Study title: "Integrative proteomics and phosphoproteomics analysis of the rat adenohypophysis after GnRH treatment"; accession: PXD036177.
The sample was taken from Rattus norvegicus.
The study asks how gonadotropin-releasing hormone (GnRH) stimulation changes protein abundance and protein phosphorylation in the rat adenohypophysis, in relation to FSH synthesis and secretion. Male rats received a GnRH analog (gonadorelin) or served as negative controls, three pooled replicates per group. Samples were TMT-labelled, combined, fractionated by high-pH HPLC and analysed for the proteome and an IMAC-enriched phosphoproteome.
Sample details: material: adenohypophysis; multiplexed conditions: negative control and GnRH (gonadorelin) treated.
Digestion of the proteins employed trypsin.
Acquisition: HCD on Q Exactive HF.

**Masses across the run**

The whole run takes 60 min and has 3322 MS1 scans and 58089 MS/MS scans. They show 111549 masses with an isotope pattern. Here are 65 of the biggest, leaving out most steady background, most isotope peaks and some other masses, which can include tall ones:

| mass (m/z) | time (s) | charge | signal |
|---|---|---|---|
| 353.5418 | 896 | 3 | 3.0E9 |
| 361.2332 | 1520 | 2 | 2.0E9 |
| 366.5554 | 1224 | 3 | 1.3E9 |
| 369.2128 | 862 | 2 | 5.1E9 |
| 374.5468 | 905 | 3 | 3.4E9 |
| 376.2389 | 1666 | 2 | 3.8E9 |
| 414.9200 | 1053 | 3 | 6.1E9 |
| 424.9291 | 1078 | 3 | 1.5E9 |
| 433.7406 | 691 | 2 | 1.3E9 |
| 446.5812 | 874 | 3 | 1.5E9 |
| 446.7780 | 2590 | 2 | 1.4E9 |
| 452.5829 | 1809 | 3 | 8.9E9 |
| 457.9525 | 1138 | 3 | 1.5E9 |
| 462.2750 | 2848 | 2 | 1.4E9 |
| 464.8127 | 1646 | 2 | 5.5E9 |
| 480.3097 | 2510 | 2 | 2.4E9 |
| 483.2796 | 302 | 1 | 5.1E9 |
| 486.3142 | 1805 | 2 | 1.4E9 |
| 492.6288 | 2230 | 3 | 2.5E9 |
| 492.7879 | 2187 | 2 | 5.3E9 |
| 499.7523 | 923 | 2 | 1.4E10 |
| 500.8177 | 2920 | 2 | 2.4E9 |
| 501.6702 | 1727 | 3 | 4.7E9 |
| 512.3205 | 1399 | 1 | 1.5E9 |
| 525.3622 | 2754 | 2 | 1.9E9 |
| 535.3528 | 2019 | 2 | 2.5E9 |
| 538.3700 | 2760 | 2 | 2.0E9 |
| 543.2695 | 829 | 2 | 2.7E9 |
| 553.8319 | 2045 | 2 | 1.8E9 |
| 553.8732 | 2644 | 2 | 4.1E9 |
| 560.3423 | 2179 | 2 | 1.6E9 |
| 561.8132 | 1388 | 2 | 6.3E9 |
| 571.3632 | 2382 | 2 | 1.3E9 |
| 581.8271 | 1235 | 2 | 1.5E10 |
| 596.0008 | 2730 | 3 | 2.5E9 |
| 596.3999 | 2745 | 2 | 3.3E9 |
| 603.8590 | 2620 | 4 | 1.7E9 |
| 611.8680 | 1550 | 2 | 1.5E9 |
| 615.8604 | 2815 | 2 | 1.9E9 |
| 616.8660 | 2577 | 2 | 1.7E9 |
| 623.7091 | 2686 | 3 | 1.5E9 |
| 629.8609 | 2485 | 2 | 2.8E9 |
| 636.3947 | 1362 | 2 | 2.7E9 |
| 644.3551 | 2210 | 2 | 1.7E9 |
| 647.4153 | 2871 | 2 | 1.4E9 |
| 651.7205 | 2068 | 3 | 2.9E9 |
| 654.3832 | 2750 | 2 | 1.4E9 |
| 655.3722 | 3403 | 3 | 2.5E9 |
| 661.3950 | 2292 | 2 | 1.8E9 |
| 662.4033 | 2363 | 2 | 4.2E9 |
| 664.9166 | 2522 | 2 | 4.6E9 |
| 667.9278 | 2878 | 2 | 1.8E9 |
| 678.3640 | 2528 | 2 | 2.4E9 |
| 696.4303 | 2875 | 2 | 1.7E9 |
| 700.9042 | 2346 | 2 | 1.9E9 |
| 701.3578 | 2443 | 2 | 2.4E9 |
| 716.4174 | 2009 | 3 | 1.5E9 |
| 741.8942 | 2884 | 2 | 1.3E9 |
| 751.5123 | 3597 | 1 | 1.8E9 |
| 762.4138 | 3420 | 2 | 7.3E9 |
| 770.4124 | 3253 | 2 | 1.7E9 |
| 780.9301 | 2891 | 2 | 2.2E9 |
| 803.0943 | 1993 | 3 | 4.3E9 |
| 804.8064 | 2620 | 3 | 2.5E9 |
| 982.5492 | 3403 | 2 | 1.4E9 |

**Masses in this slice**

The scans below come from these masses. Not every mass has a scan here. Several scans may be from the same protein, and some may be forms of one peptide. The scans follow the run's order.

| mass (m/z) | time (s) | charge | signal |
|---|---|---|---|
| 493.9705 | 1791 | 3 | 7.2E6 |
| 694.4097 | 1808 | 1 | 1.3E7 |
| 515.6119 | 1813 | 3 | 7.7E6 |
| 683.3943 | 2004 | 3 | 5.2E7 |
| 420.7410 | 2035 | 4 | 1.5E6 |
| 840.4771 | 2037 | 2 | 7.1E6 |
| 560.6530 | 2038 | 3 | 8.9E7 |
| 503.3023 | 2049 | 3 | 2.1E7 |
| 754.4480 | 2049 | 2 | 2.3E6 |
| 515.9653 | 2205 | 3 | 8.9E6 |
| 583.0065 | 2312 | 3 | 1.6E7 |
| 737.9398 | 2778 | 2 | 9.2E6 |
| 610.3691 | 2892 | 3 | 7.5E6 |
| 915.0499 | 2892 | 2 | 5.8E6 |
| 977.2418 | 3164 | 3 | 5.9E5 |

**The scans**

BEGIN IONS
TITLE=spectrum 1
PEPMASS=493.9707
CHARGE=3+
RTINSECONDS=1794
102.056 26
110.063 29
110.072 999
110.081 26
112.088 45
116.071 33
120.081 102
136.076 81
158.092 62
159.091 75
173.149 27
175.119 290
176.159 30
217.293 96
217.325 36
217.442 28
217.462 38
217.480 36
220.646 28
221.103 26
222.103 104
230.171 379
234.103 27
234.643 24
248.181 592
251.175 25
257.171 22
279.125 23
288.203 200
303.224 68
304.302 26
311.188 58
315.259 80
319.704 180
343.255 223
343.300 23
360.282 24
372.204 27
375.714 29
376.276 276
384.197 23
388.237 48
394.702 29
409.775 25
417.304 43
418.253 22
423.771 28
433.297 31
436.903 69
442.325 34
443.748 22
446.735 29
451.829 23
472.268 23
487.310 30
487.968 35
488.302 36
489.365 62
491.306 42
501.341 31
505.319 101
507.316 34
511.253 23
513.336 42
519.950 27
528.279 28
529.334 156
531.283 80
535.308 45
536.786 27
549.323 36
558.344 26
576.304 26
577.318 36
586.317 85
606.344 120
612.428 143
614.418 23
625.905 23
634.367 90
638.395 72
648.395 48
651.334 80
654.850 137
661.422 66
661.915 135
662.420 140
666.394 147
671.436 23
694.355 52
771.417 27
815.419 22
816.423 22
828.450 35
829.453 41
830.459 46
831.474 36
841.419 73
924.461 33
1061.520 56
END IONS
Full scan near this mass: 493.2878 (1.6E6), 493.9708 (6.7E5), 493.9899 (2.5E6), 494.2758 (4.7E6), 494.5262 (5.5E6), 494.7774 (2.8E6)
Ions assigned: y(1) at 376.276, y(2) at 505.319, y(3) at 634.367, y(4) at 771.417, b(1) at 343.255, b(2) at 442.325, b(4) at 612.428, b(6)^2 at 423.771, b(7)^2 at 488.302, y(2)-H2O at 487.310, a(1) at 315.259, precursor-H2O^3 at 487.968, imm. E at 102.056, imm. H at 110.072, cleaved tag at 230.171
Top hit: [TMT6plex]-LVLGPHEEK[TMT6plex]
Probability: 0.99

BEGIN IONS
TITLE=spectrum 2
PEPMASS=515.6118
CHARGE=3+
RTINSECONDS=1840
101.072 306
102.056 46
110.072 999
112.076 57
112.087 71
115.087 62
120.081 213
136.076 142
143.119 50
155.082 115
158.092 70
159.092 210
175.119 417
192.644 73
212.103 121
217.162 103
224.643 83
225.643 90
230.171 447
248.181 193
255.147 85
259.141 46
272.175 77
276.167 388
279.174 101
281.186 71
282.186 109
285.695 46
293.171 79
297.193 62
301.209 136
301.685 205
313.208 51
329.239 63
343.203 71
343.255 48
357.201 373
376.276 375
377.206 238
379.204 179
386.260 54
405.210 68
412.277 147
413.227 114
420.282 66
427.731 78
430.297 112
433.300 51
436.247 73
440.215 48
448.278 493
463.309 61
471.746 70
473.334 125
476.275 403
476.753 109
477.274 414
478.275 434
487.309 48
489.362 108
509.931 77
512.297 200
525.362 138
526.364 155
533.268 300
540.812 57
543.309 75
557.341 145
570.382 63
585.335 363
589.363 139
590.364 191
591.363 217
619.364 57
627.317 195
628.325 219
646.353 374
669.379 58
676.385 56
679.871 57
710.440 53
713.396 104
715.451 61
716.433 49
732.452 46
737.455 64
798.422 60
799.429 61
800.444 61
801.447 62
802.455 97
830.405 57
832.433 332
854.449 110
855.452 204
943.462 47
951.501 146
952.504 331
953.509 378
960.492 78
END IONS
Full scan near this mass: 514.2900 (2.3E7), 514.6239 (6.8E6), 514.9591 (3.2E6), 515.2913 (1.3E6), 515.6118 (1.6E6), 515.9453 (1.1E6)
Ions assigned: none
Top hit: no reliable match

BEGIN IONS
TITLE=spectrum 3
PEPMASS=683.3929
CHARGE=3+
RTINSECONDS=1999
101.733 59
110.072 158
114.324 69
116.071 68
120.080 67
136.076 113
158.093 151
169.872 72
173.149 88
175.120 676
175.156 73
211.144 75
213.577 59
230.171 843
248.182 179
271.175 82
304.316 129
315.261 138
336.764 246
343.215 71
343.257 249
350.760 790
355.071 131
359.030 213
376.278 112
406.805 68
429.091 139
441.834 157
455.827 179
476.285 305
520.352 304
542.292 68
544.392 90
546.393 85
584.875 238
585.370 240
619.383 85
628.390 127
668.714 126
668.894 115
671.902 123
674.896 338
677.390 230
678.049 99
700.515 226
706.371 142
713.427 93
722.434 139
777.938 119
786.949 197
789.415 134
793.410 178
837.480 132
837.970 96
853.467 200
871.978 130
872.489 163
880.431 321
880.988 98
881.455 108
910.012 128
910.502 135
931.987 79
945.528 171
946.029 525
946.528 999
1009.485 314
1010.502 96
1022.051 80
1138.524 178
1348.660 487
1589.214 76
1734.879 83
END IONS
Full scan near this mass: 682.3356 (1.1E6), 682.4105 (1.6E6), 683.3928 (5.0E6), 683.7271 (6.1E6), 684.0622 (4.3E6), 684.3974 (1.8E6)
Ions assigned: y(1) at 175.120, y(4) at 476.285, y(6) at 706.371, y(7) at 793.410, y(8) at 880.431, y(9) at 1009.485, y(10) at 1138.524, y(12) at 1348.660, y(13)^2 at 853.467, b(1) at 343.257, b(2) at 700.515, b(2)^2 at 350.760, b(4)^2 at 455.827, b(5)^2 at 520.352, b(6)^2 at 584.875, b(7)^2 at 628.390, b(8)^2 at 671.902, b(9)^2 at 722.434, b(10)^2 at 786.949, b(11)^2 at 837.480, b(12)^2 at 880.988, y(1)-NH3 at 158.093, y(2)-NH3 at 271.175, b(7)-H2O^2 at 619.383, b(9)-H2O^2 at 713.427, b(10)-H2O^2 at 777.938, b(12)-H2O^2 at 871.978, b(12)-NH3^2 at 872.489, a(1) at 315.261, precursor-H2O^3 at 677.390, PL internal at 211.144, cleaved tag at 230.171
Top hit: [TMT6plex]-LK[TMT6plex]PLEESSTETSLR
Probability: 0.99

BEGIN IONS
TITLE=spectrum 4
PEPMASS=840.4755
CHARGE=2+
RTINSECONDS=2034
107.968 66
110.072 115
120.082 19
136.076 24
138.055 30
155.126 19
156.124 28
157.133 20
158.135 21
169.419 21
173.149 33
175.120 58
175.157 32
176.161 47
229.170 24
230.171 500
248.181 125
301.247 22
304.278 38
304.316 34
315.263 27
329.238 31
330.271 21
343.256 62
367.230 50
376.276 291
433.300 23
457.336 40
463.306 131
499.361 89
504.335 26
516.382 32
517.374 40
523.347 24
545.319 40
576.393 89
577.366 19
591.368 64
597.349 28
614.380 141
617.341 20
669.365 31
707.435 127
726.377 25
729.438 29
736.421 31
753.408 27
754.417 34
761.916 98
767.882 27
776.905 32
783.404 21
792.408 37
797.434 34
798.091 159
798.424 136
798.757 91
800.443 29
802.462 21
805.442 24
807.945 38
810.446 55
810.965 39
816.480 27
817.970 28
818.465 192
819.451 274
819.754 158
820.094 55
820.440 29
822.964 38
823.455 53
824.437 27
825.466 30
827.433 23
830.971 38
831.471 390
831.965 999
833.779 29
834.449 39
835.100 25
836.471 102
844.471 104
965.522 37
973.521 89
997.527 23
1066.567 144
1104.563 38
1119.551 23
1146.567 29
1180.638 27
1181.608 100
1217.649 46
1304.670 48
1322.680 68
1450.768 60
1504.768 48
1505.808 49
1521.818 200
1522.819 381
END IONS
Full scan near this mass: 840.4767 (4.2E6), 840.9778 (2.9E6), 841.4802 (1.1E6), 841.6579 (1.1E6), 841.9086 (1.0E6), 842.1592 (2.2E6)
Ions assigned: y(1) at 376.276, y(2) at 463.306, y(3) at 576.393, y(4) at 707.435, y(5) at 836.471, y(6) at 965.522, y(7) at 1066.567, y(8) at 1181.608, b(1) at 343.256, b(2) at 499.361, b(3) at 614.380, b(5) at 844.471, b(6) at 973.521, b(7) at 1104.563, b(8) at 1217.649, b(9) at 1304.670, y(5)-H2O at 818.465, y(5)-NH3 at 819.451, b(3)-NH3 at 597.349, b(5)-NH3 at 827.433, a(1) at 315.263, a(5) at 816.480, precursor-H2O^2 at 831.471, precursor-NH3^2 at 831.965, cleaved tag at 230.171
Top hit: [TMT6plex]-LRDTEEMLSK[TMT6plex]
Probability: 0.99

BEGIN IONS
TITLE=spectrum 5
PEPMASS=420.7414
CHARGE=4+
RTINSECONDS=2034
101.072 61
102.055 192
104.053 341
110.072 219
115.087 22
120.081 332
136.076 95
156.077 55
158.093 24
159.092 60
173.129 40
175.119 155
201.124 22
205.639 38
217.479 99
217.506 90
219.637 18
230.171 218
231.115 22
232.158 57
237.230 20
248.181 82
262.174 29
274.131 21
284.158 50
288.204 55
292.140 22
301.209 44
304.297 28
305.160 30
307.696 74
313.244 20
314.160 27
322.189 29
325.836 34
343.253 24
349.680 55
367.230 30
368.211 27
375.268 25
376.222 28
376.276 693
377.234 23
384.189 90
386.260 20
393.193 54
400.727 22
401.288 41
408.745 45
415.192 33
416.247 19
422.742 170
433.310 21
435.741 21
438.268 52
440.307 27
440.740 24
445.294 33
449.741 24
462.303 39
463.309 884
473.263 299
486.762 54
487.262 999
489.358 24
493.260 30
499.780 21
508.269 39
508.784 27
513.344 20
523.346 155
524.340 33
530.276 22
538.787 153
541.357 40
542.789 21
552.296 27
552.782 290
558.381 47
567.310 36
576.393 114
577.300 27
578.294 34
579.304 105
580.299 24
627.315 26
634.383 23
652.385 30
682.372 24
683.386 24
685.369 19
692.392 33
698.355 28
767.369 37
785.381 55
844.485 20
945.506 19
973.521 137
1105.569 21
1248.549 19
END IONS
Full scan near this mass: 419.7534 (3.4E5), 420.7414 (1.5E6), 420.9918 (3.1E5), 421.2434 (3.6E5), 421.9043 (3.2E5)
Same neutral mass as scan 4, at another charge and at about the same time. Shared peaks include scan 4's b(1), b(6), y(1), y(2) and y(3).
Ions assigned: y(1) at 376.276, y(2) at 463.309, y(2)^2 at 232.158, y(3) at 576.393, b(1) at 343.253, b(3)^2 at 307.696, b(5)^2 at 422.742, b(6) at 973.521, b(6)^2 at 487.262, b(7)^2 at 552.782, y(2)-H2O at 445.294, y(3)-H2O at 558.381, LS-CO internal at 173.129, LS internal at 201.124, imm. E at 102.055, imm. M at 104.053, cleaved tag at 230.171
Top hit: [TMT6plex]-LRDTEEMLSK[TMT6plex]
Probability: 0.99

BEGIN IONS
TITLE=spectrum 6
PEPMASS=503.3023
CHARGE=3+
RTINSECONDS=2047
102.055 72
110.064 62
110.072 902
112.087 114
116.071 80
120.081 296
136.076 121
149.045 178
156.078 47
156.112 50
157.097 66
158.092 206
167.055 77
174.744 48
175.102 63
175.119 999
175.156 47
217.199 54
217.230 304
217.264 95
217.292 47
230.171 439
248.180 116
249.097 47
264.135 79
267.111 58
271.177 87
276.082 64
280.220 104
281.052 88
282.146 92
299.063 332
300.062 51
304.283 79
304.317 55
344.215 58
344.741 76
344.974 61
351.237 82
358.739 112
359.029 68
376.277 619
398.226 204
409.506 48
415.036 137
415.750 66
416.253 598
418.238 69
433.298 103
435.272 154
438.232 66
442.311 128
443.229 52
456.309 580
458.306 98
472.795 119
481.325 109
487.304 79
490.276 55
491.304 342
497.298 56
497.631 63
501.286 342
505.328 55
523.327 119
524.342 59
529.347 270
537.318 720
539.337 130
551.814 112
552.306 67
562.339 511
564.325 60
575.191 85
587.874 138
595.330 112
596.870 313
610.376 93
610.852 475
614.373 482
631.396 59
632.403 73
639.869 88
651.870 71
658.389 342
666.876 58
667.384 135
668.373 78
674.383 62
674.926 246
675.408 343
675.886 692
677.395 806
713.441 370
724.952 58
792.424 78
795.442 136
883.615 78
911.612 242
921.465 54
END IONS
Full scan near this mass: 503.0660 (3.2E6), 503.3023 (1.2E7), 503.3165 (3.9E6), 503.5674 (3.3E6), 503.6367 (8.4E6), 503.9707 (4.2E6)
Ions assigned: y(1) at 175.119, y(3) at 435.272, y(5) at 677.395, y(6) at 792.424, y(7) at 921.465, b(2)^2 at 358.739, b(3)^2 at 416.253, b(4)^2 at 472.795, b(5)^2 at 537.318, b(6)^2 at 610.852, b(7)^2 at 667.384, y(1)-NH3 at 158.092, y(2)-NH3 at 271.177, y(3)-NH3 at 418.238, b(7)-H2O^2 at 658.389, precursor-H2O^3 at 497.298, precursor-NH3^3 at 497.631, imm. E at 102.055, imm. R-NH3 at 112.087, imm. F at 120.081, cleaved tag at 230.171
Top hit: [TMT6plex]-K[TMT6plex]EDIEFIR
Probability: 0.99

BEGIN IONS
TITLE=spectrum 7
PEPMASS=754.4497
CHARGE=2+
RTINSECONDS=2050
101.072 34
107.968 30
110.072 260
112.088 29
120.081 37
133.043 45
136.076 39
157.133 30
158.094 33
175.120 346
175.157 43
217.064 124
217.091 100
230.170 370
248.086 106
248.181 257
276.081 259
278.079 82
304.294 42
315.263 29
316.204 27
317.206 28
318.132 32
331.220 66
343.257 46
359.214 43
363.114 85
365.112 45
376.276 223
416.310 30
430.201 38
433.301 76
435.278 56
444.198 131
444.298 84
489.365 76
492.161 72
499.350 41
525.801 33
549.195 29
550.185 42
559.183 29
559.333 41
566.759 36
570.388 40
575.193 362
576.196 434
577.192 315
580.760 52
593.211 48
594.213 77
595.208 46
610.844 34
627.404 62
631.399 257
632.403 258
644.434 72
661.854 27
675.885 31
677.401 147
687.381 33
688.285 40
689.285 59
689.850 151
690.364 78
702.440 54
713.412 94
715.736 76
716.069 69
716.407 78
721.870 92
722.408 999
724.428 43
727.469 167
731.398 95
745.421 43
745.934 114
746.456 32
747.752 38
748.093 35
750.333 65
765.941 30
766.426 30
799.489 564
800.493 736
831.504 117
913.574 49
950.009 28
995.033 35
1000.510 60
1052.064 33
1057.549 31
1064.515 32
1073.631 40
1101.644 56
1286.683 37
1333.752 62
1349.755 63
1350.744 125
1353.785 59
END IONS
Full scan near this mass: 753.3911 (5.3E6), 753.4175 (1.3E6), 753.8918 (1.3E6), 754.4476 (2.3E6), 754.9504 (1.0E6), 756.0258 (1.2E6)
Ions assigned: y(1) at 175.120, y(3) at 435.278, y(5) at 677.401, b(3) at 831.504, b(5) at 1073.631, b(6)^2 at 610.844, b(7) at 1333.752, y(1)-NH3 at 158.094, precursor-NH3^2 at 745.934, imm. R-NH3 at 112.088, imm. F at 120.081, cleaved tag at 230.170
Top hit: [TMT6plex]-K[TMT6plex]EDIEFIR
Probability: 0.40

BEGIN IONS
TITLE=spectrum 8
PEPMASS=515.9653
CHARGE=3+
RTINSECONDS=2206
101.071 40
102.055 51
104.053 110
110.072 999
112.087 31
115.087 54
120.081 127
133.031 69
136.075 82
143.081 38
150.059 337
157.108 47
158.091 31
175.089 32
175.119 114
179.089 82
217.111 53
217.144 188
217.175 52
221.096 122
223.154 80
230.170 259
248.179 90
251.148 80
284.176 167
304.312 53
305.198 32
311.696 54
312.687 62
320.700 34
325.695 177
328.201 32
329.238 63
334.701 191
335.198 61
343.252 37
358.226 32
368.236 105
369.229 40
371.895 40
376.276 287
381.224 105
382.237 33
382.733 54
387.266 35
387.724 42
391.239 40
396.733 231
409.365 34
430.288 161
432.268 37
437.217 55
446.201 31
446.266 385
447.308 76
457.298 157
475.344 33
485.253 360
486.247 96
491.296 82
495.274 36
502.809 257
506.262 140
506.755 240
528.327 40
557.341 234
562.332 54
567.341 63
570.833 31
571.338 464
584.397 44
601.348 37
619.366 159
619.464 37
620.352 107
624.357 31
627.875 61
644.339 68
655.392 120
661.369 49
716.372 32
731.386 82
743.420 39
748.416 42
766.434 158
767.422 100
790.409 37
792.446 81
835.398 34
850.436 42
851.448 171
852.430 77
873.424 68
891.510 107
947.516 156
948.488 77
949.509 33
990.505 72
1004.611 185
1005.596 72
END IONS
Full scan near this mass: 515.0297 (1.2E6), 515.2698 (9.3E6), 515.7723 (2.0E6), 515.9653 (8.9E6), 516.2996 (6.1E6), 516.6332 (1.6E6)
Ions assigned: y(1) at 150.059, y(2) at 221.096, b(1) at 329.238, b(2) at 457.298, b(4) at 655.392, b(5)^2 at 396.733, b(6)^2 at 446.266, b(7) at 1004.611, b(7)^2 at 502.809, b(8)^2 at 571.338, b(9)^2 at 627.875, b(5)-H2O^2 at 387.724, b(8)-H2O^2 at 562.332, b(9)-NH3^2 at 619.366, imm. Q at 101.071, imm. M at 104.053, imm. H at 110.072, cleaved tag at 230.170
Top hit: [TMT6plex]-VQPTHVIHLAAM
Probability: 0.99

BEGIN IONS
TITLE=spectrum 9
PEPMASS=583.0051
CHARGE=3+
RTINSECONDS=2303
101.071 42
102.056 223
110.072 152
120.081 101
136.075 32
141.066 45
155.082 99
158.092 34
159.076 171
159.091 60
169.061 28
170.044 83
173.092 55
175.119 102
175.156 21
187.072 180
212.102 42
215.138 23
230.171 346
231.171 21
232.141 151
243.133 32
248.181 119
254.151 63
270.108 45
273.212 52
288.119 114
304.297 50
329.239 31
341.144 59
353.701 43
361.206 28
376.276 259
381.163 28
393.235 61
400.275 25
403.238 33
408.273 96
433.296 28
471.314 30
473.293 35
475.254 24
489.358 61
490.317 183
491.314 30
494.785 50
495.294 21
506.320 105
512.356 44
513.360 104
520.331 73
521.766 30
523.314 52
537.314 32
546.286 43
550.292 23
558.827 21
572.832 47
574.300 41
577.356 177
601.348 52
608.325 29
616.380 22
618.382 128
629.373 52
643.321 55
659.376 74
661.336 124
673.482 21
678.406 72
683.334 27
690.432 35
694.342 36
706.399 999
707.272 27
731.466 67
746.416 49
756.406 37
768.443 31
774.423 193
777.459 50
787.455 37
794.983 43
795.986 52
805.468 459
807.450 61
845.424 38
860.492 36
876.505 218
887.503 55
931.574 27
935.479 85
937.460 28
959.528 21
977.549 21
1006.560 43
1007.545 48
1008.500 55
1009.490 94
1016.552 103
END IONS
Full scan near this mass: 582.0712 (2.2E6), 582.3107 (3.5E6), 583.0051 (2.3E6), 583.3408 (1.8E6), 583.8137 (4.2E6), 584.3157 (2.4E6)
Ions assigned: y(1) at 376.276, y(2) at 490.317, y(3) at 618.382, y(4) at 731.466, y(5) at 860.492, b(3) at 574.300, b(4) at 661.336, b(5) at 774.423, b(6) at 887.503, b(7) at 1016.552, y(2)-NH3 at 473.293, y(3)-NH3 at 601.348, b(4)-H2O at 643.321, b(5)-H2O at 756.406, imm. Q at 101.071, imm. E at 102.056, cleaved tag at 230.171
Top hit: [TMT6plex]-NTESIIELQNK[TMT6plex]
Probability: 0.99

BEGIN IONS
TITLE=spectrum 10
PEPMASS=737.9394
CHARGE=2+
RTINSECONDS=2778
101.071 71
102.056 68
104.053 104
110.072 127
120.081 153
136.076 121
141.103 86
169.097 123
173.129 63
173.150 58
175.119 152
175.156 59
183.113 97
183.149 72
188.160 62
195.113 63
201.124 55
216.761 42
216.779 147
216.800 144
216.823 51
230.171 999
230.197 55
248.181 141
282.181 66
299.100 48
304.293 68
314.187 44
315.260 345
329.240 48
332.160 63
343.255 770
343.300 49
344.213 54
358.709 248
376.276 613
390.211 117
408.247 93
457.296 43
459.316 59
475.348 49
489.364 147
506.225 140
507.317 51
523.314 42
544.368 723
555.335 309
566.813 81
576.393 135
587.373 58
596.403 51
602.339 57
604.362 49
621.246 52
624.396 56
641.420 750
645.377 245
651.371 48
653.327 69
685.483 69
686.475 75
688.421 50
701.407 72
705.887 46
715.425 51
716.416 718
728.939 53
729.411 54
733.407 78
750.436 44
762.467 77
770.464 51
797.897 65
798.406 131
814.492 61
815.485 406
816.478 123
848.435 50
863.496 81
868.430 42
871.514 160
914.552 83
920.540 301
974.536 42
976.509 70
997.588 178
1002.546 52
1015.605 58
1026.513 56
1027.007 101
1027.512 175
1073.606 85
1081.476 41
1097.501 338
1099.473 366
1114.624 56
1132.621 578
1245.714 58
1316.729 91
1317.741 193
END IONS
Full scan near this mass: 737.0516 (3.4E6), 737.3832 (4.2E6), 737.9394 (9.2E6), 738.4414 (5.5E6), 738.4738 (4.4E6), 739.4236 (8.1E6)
Ions assigned: y(1) at 376.276, y(2) at 489.364, y(3) at 576.393, y(4) at 762.467, y(6) at 920.540, y(8) at 1132.621, y(8)^2 at 566.813, b(1) at 343.255, b(3) at 555.335, a(1) at 315.260, precursor-H2O^2 at 728.939, cleaved tag at 230.171
Top hit: [TMT6plex]-LPDGTWSLK[TMT6plex]
Probability: 0.98

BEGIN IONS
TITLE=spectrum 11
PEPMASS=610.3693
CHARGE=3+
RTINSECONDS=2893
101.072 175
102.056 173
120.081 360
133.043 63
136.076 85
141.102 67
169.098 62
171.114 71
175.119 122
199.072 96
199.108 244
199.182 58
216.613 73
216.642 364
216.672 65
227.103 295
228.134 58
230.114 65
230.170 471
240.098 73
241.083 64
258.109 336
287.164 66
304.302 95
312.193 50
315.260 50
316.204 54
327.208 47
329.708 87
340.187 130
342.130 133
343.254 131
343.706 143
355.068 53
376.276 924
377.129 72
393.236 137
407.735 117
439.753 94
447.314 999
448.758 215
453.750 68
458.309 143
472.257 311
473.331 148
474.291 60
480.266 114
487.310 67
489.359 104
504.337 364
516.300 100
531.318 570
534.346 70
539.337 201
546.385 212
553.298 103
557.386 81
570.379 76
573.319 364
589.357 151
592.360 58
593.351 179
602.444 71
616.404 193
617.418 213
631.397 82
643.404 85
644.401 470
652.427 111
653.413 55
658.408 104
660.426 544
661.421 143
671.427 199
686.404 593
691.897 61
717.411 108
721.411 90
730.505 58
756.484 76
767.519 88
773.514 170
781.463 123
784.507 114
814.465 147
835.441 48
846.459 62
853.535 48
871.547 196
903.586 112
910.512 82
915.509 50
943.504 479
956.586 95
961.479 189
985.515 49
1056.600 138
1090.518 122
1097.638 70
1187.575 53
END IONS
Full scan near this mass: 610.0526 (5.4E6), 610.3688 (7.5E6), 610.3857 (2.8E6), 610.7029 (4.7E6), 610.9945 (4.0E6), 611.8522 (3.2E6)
Ions assigned: y(1) at 376.276, y(2) at 447.314, y(3) at 546.385, y(4) at 660.426, y(5) at 773.514, b(3) at 516.300, b(4) at 573.319, b(5) at 686.404, b(6) at 814.465, b(7) at 943.504, b(8) at 1056.600, y(4)-NH3 at 643.404, y(5)-NH3 at 756.484, a(5) at 658.408, a(7) at 915.509, imm. Q at 101.072, imm. E at 102.056, cleaved tag at 230.170
Top hit: [TMT6plex]-SAQGIQELLNVAK[TMT6plex]
Probability: 0.99
Probable co-eluting peptide: [TMT6plex]-IMGIPEDEQMGLLR [z=3] - y(1) at 175.119, y(4) at 458.309, b(3) at 531.318, b(4) at 644.401, y(6) at 717.411, y(8) at 961.479, y(9) at 1090.518, y(10) at 1187.575

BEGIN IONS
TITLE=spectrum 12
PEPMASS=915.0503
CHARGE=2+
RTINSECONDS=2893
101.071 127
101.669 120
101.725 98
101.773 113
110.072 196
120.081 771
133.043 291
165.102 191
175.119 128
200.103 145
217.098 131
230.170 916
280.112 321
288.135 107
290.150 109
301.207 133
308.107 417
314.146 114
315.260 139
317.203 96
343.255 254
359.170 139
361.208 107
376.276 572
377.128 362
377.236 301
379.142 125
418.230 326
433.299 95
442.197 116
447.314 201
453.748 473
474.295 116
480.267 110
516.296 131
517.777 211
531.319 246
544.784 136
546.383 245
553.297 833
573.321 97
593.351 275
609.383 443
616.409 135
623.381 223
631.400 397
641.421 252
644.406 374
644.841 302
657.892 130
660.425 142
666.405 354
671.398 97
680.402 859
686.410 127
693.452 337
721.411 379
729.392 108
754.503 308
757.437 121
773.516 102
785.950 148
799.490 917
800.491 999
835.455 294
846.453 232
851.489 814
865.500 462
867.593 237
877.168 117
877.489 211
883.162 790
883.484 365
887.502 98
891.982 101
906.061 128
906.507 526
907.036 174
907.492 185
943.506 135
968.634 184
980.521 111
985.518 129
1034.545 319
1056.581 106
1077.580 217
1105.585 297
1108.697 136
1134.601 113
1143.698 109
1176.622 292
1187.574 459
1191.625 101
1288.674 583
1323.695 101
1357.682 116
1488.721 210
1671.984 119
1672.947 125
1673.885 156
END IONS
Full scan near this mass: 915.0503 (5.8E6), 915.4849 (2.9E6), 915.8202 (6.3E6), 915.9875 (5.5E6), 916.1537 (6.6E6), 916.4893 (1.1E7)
Same neutral mass as scan 11, in a different charge state and at about the same time. Shared peaks include that scan's b(5), b(7), b(8), y(1), y(2), y(3), y(4) and y(5).
Ions assigned: y(1) at 376.276, y(2) at 447.314, y(3) at 546.383, y(4) at 660.425, y(5) at 773.516, y(8) at 1143.698, b(1) at 317.203, b(3) at 516.296, b(4) at 573.321, b(5) at 686.410, b(7) at 943.506, b(8) at 1056.581, imm. Q at 101.071, cleaved tag at 230.170
Top hit: [TMT6plex]-SAQGIQELLNVAK[TMT6plex]
Probability: 0.90
Probable co-eluting peptide: [TMT6plex]-IMGIPEDEQMGLLR [z=2] - y(1) at 175.119, b(2) at 474.295, b(3) at 531.319, b(4) at 644.406, y(7) at 846.453, b(7) at 985.518, y(10) at 1187.574, y(12) at 1357.682, y(13) at 1488.721

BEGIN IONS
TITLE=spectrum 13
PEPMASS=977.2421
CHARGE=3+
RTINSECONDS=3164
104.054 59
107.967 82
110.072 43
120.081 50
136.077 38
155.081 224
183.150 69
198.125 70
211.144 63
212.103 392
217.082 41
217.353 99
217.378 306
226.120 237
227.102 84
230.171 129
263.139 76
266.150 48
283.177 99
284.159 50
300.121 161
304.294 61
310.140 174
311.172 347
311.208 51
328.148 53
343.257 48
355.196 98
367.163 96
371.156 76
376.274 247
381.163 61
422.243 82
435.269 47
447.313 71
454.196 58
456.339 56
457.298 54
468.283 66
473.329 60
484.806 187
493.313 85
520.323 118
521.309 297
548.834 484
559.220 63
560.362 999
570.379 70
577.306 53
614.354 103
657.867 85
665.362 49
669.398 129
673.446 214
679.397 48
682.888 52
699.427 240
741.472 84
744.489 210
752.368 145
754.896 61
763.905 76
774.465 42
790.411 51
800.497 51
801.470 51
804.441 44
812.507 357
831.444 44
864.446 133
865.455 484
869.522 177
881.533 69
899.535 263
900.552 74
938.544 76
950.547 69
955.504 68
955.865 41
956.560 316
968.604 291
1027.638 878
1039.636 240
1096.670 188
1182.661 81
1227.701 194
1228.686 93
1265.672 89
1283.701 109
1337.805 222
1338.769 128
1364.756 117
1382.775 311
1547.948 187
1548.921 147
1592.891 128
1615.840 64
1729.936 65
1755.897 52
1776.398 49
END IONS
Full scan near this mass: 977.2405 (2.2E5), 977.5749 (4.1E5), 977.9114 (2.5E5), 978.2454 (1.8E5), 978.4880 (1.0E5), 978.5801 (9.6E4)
Ions assigned: y(1) at 376.274, y(3) at 560.362, y(4) at 673.446, y(5) at 744.489, y(8) at 1027.638, y(11) at 1337.805, y(11)^2 at 669.398, y(13) at 1547.948, y(13)^2 at 774.465, b(2) at 457.298, b(3) at 570.379, b(4) at 699.427, b(5) at 812.507, b(6) at 899.535, b(7) at 956.560, b(9) at 1182.661, b(10) at 1283.701, b(11) at 1382.775, b(13) at 1592.891, y(22)-NH3^2 at 1228.686, b(6)-H2O at 881.533, b(7)-H2O at 938.544, b(10)-H2O at 1265.672, b(11)-H2O at 1364.756, VPS-H2O internal at 266.150, VPS internal at 284.159, PET-H2O internal at 310.140, PNV internal at 311.172, PET internal at 328.148, ISGP internal at 355.196, SGPE internal at 371.156, PLPN internal at 422.243, PSVAL internal at 468.283, PLPNV internal at 521.309, cleaved tag at 230.171
Top hit: [TMT6plex]-NLLEISGPETVPLPNVPSVALPSK[TMT6plex]
Probability: 0.98

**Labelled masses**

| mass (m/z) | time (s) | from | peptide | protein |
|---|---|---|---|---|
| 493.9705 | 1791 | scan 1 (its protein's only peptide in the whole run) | [TMT6plex]-LVLGPHEEK[TMT6plex] | Cenpc (rests on one peptide) |
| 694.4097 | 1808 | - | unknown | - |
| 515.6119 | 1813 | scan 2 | unknown | - |
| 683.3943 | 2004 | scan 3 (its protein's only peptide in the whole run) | [TMT6plex]-LK[TMT6plex]PLEESSTETSLR | Slc7a4 (rests on one peptide) |
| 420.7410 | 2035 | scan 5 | [TMT6plex]-LRDTEEMLSK[TMT6plex] | Chmp4b |
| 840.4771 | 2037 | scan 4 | [TMT6plex]-LRDTEEMLSK[TMT6plex] | Chmp4b |
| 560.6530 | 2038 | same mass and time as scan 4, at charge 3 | [TMT6plex]-LRDTEEMLSK[TMT6plex] | Chmp4b |
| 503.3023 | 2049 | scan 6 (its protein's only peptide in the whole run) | [TMT6plex]-K[TMT6plex]EDIEFIR | Dars2 (rests on one peptide) |
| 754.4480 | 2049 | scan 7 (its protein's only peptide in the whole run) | [TMT6plex]-K[TMT6plex]EDIEFIR (only a guess) | Dars2, if the peptide is right (rests on one peptide) |
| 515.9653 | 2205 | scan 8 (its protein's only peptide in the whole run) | [TMT6plex]-VQPTHVIHLAAM | Gfus (rests on one peptide) |
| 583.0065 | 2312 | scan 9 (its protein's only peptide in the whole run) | [TMT6plex]-NTESIIELQNK[TMT6plex] | Tub (rests on one peptide) |
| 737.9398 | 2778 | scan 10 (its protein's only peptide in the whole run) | [TMT6plex]-LPDGTWSLK[TMT6plex] | Dyrk1a (rests on one peptide) |
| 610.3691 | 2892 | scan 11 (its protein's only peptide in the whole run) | [TMT6plex]-SAQGIQELLNVAK[TMT6plex] | Entpd6 (rests on one peptide) |
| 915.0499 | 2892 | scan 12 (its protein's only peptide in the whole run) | [TMT6plex]-SAQGIQELLNVAK[TMT6plex] | Entpd6 (rests on one peptide) |
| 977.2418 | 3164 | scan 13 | [TMT6plex]-NLLEISGPETVPLPNVPSVALPSK[TMT6plex] | Chmp4b |

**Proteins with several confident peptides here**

- Scans 4, 5 and 13: 2 peptides of Charged multivesicular body protein 4B (Chmp4b, A0A8I5ZP83). These scans cover residues 29-38 and 179-202 of its 224 residues.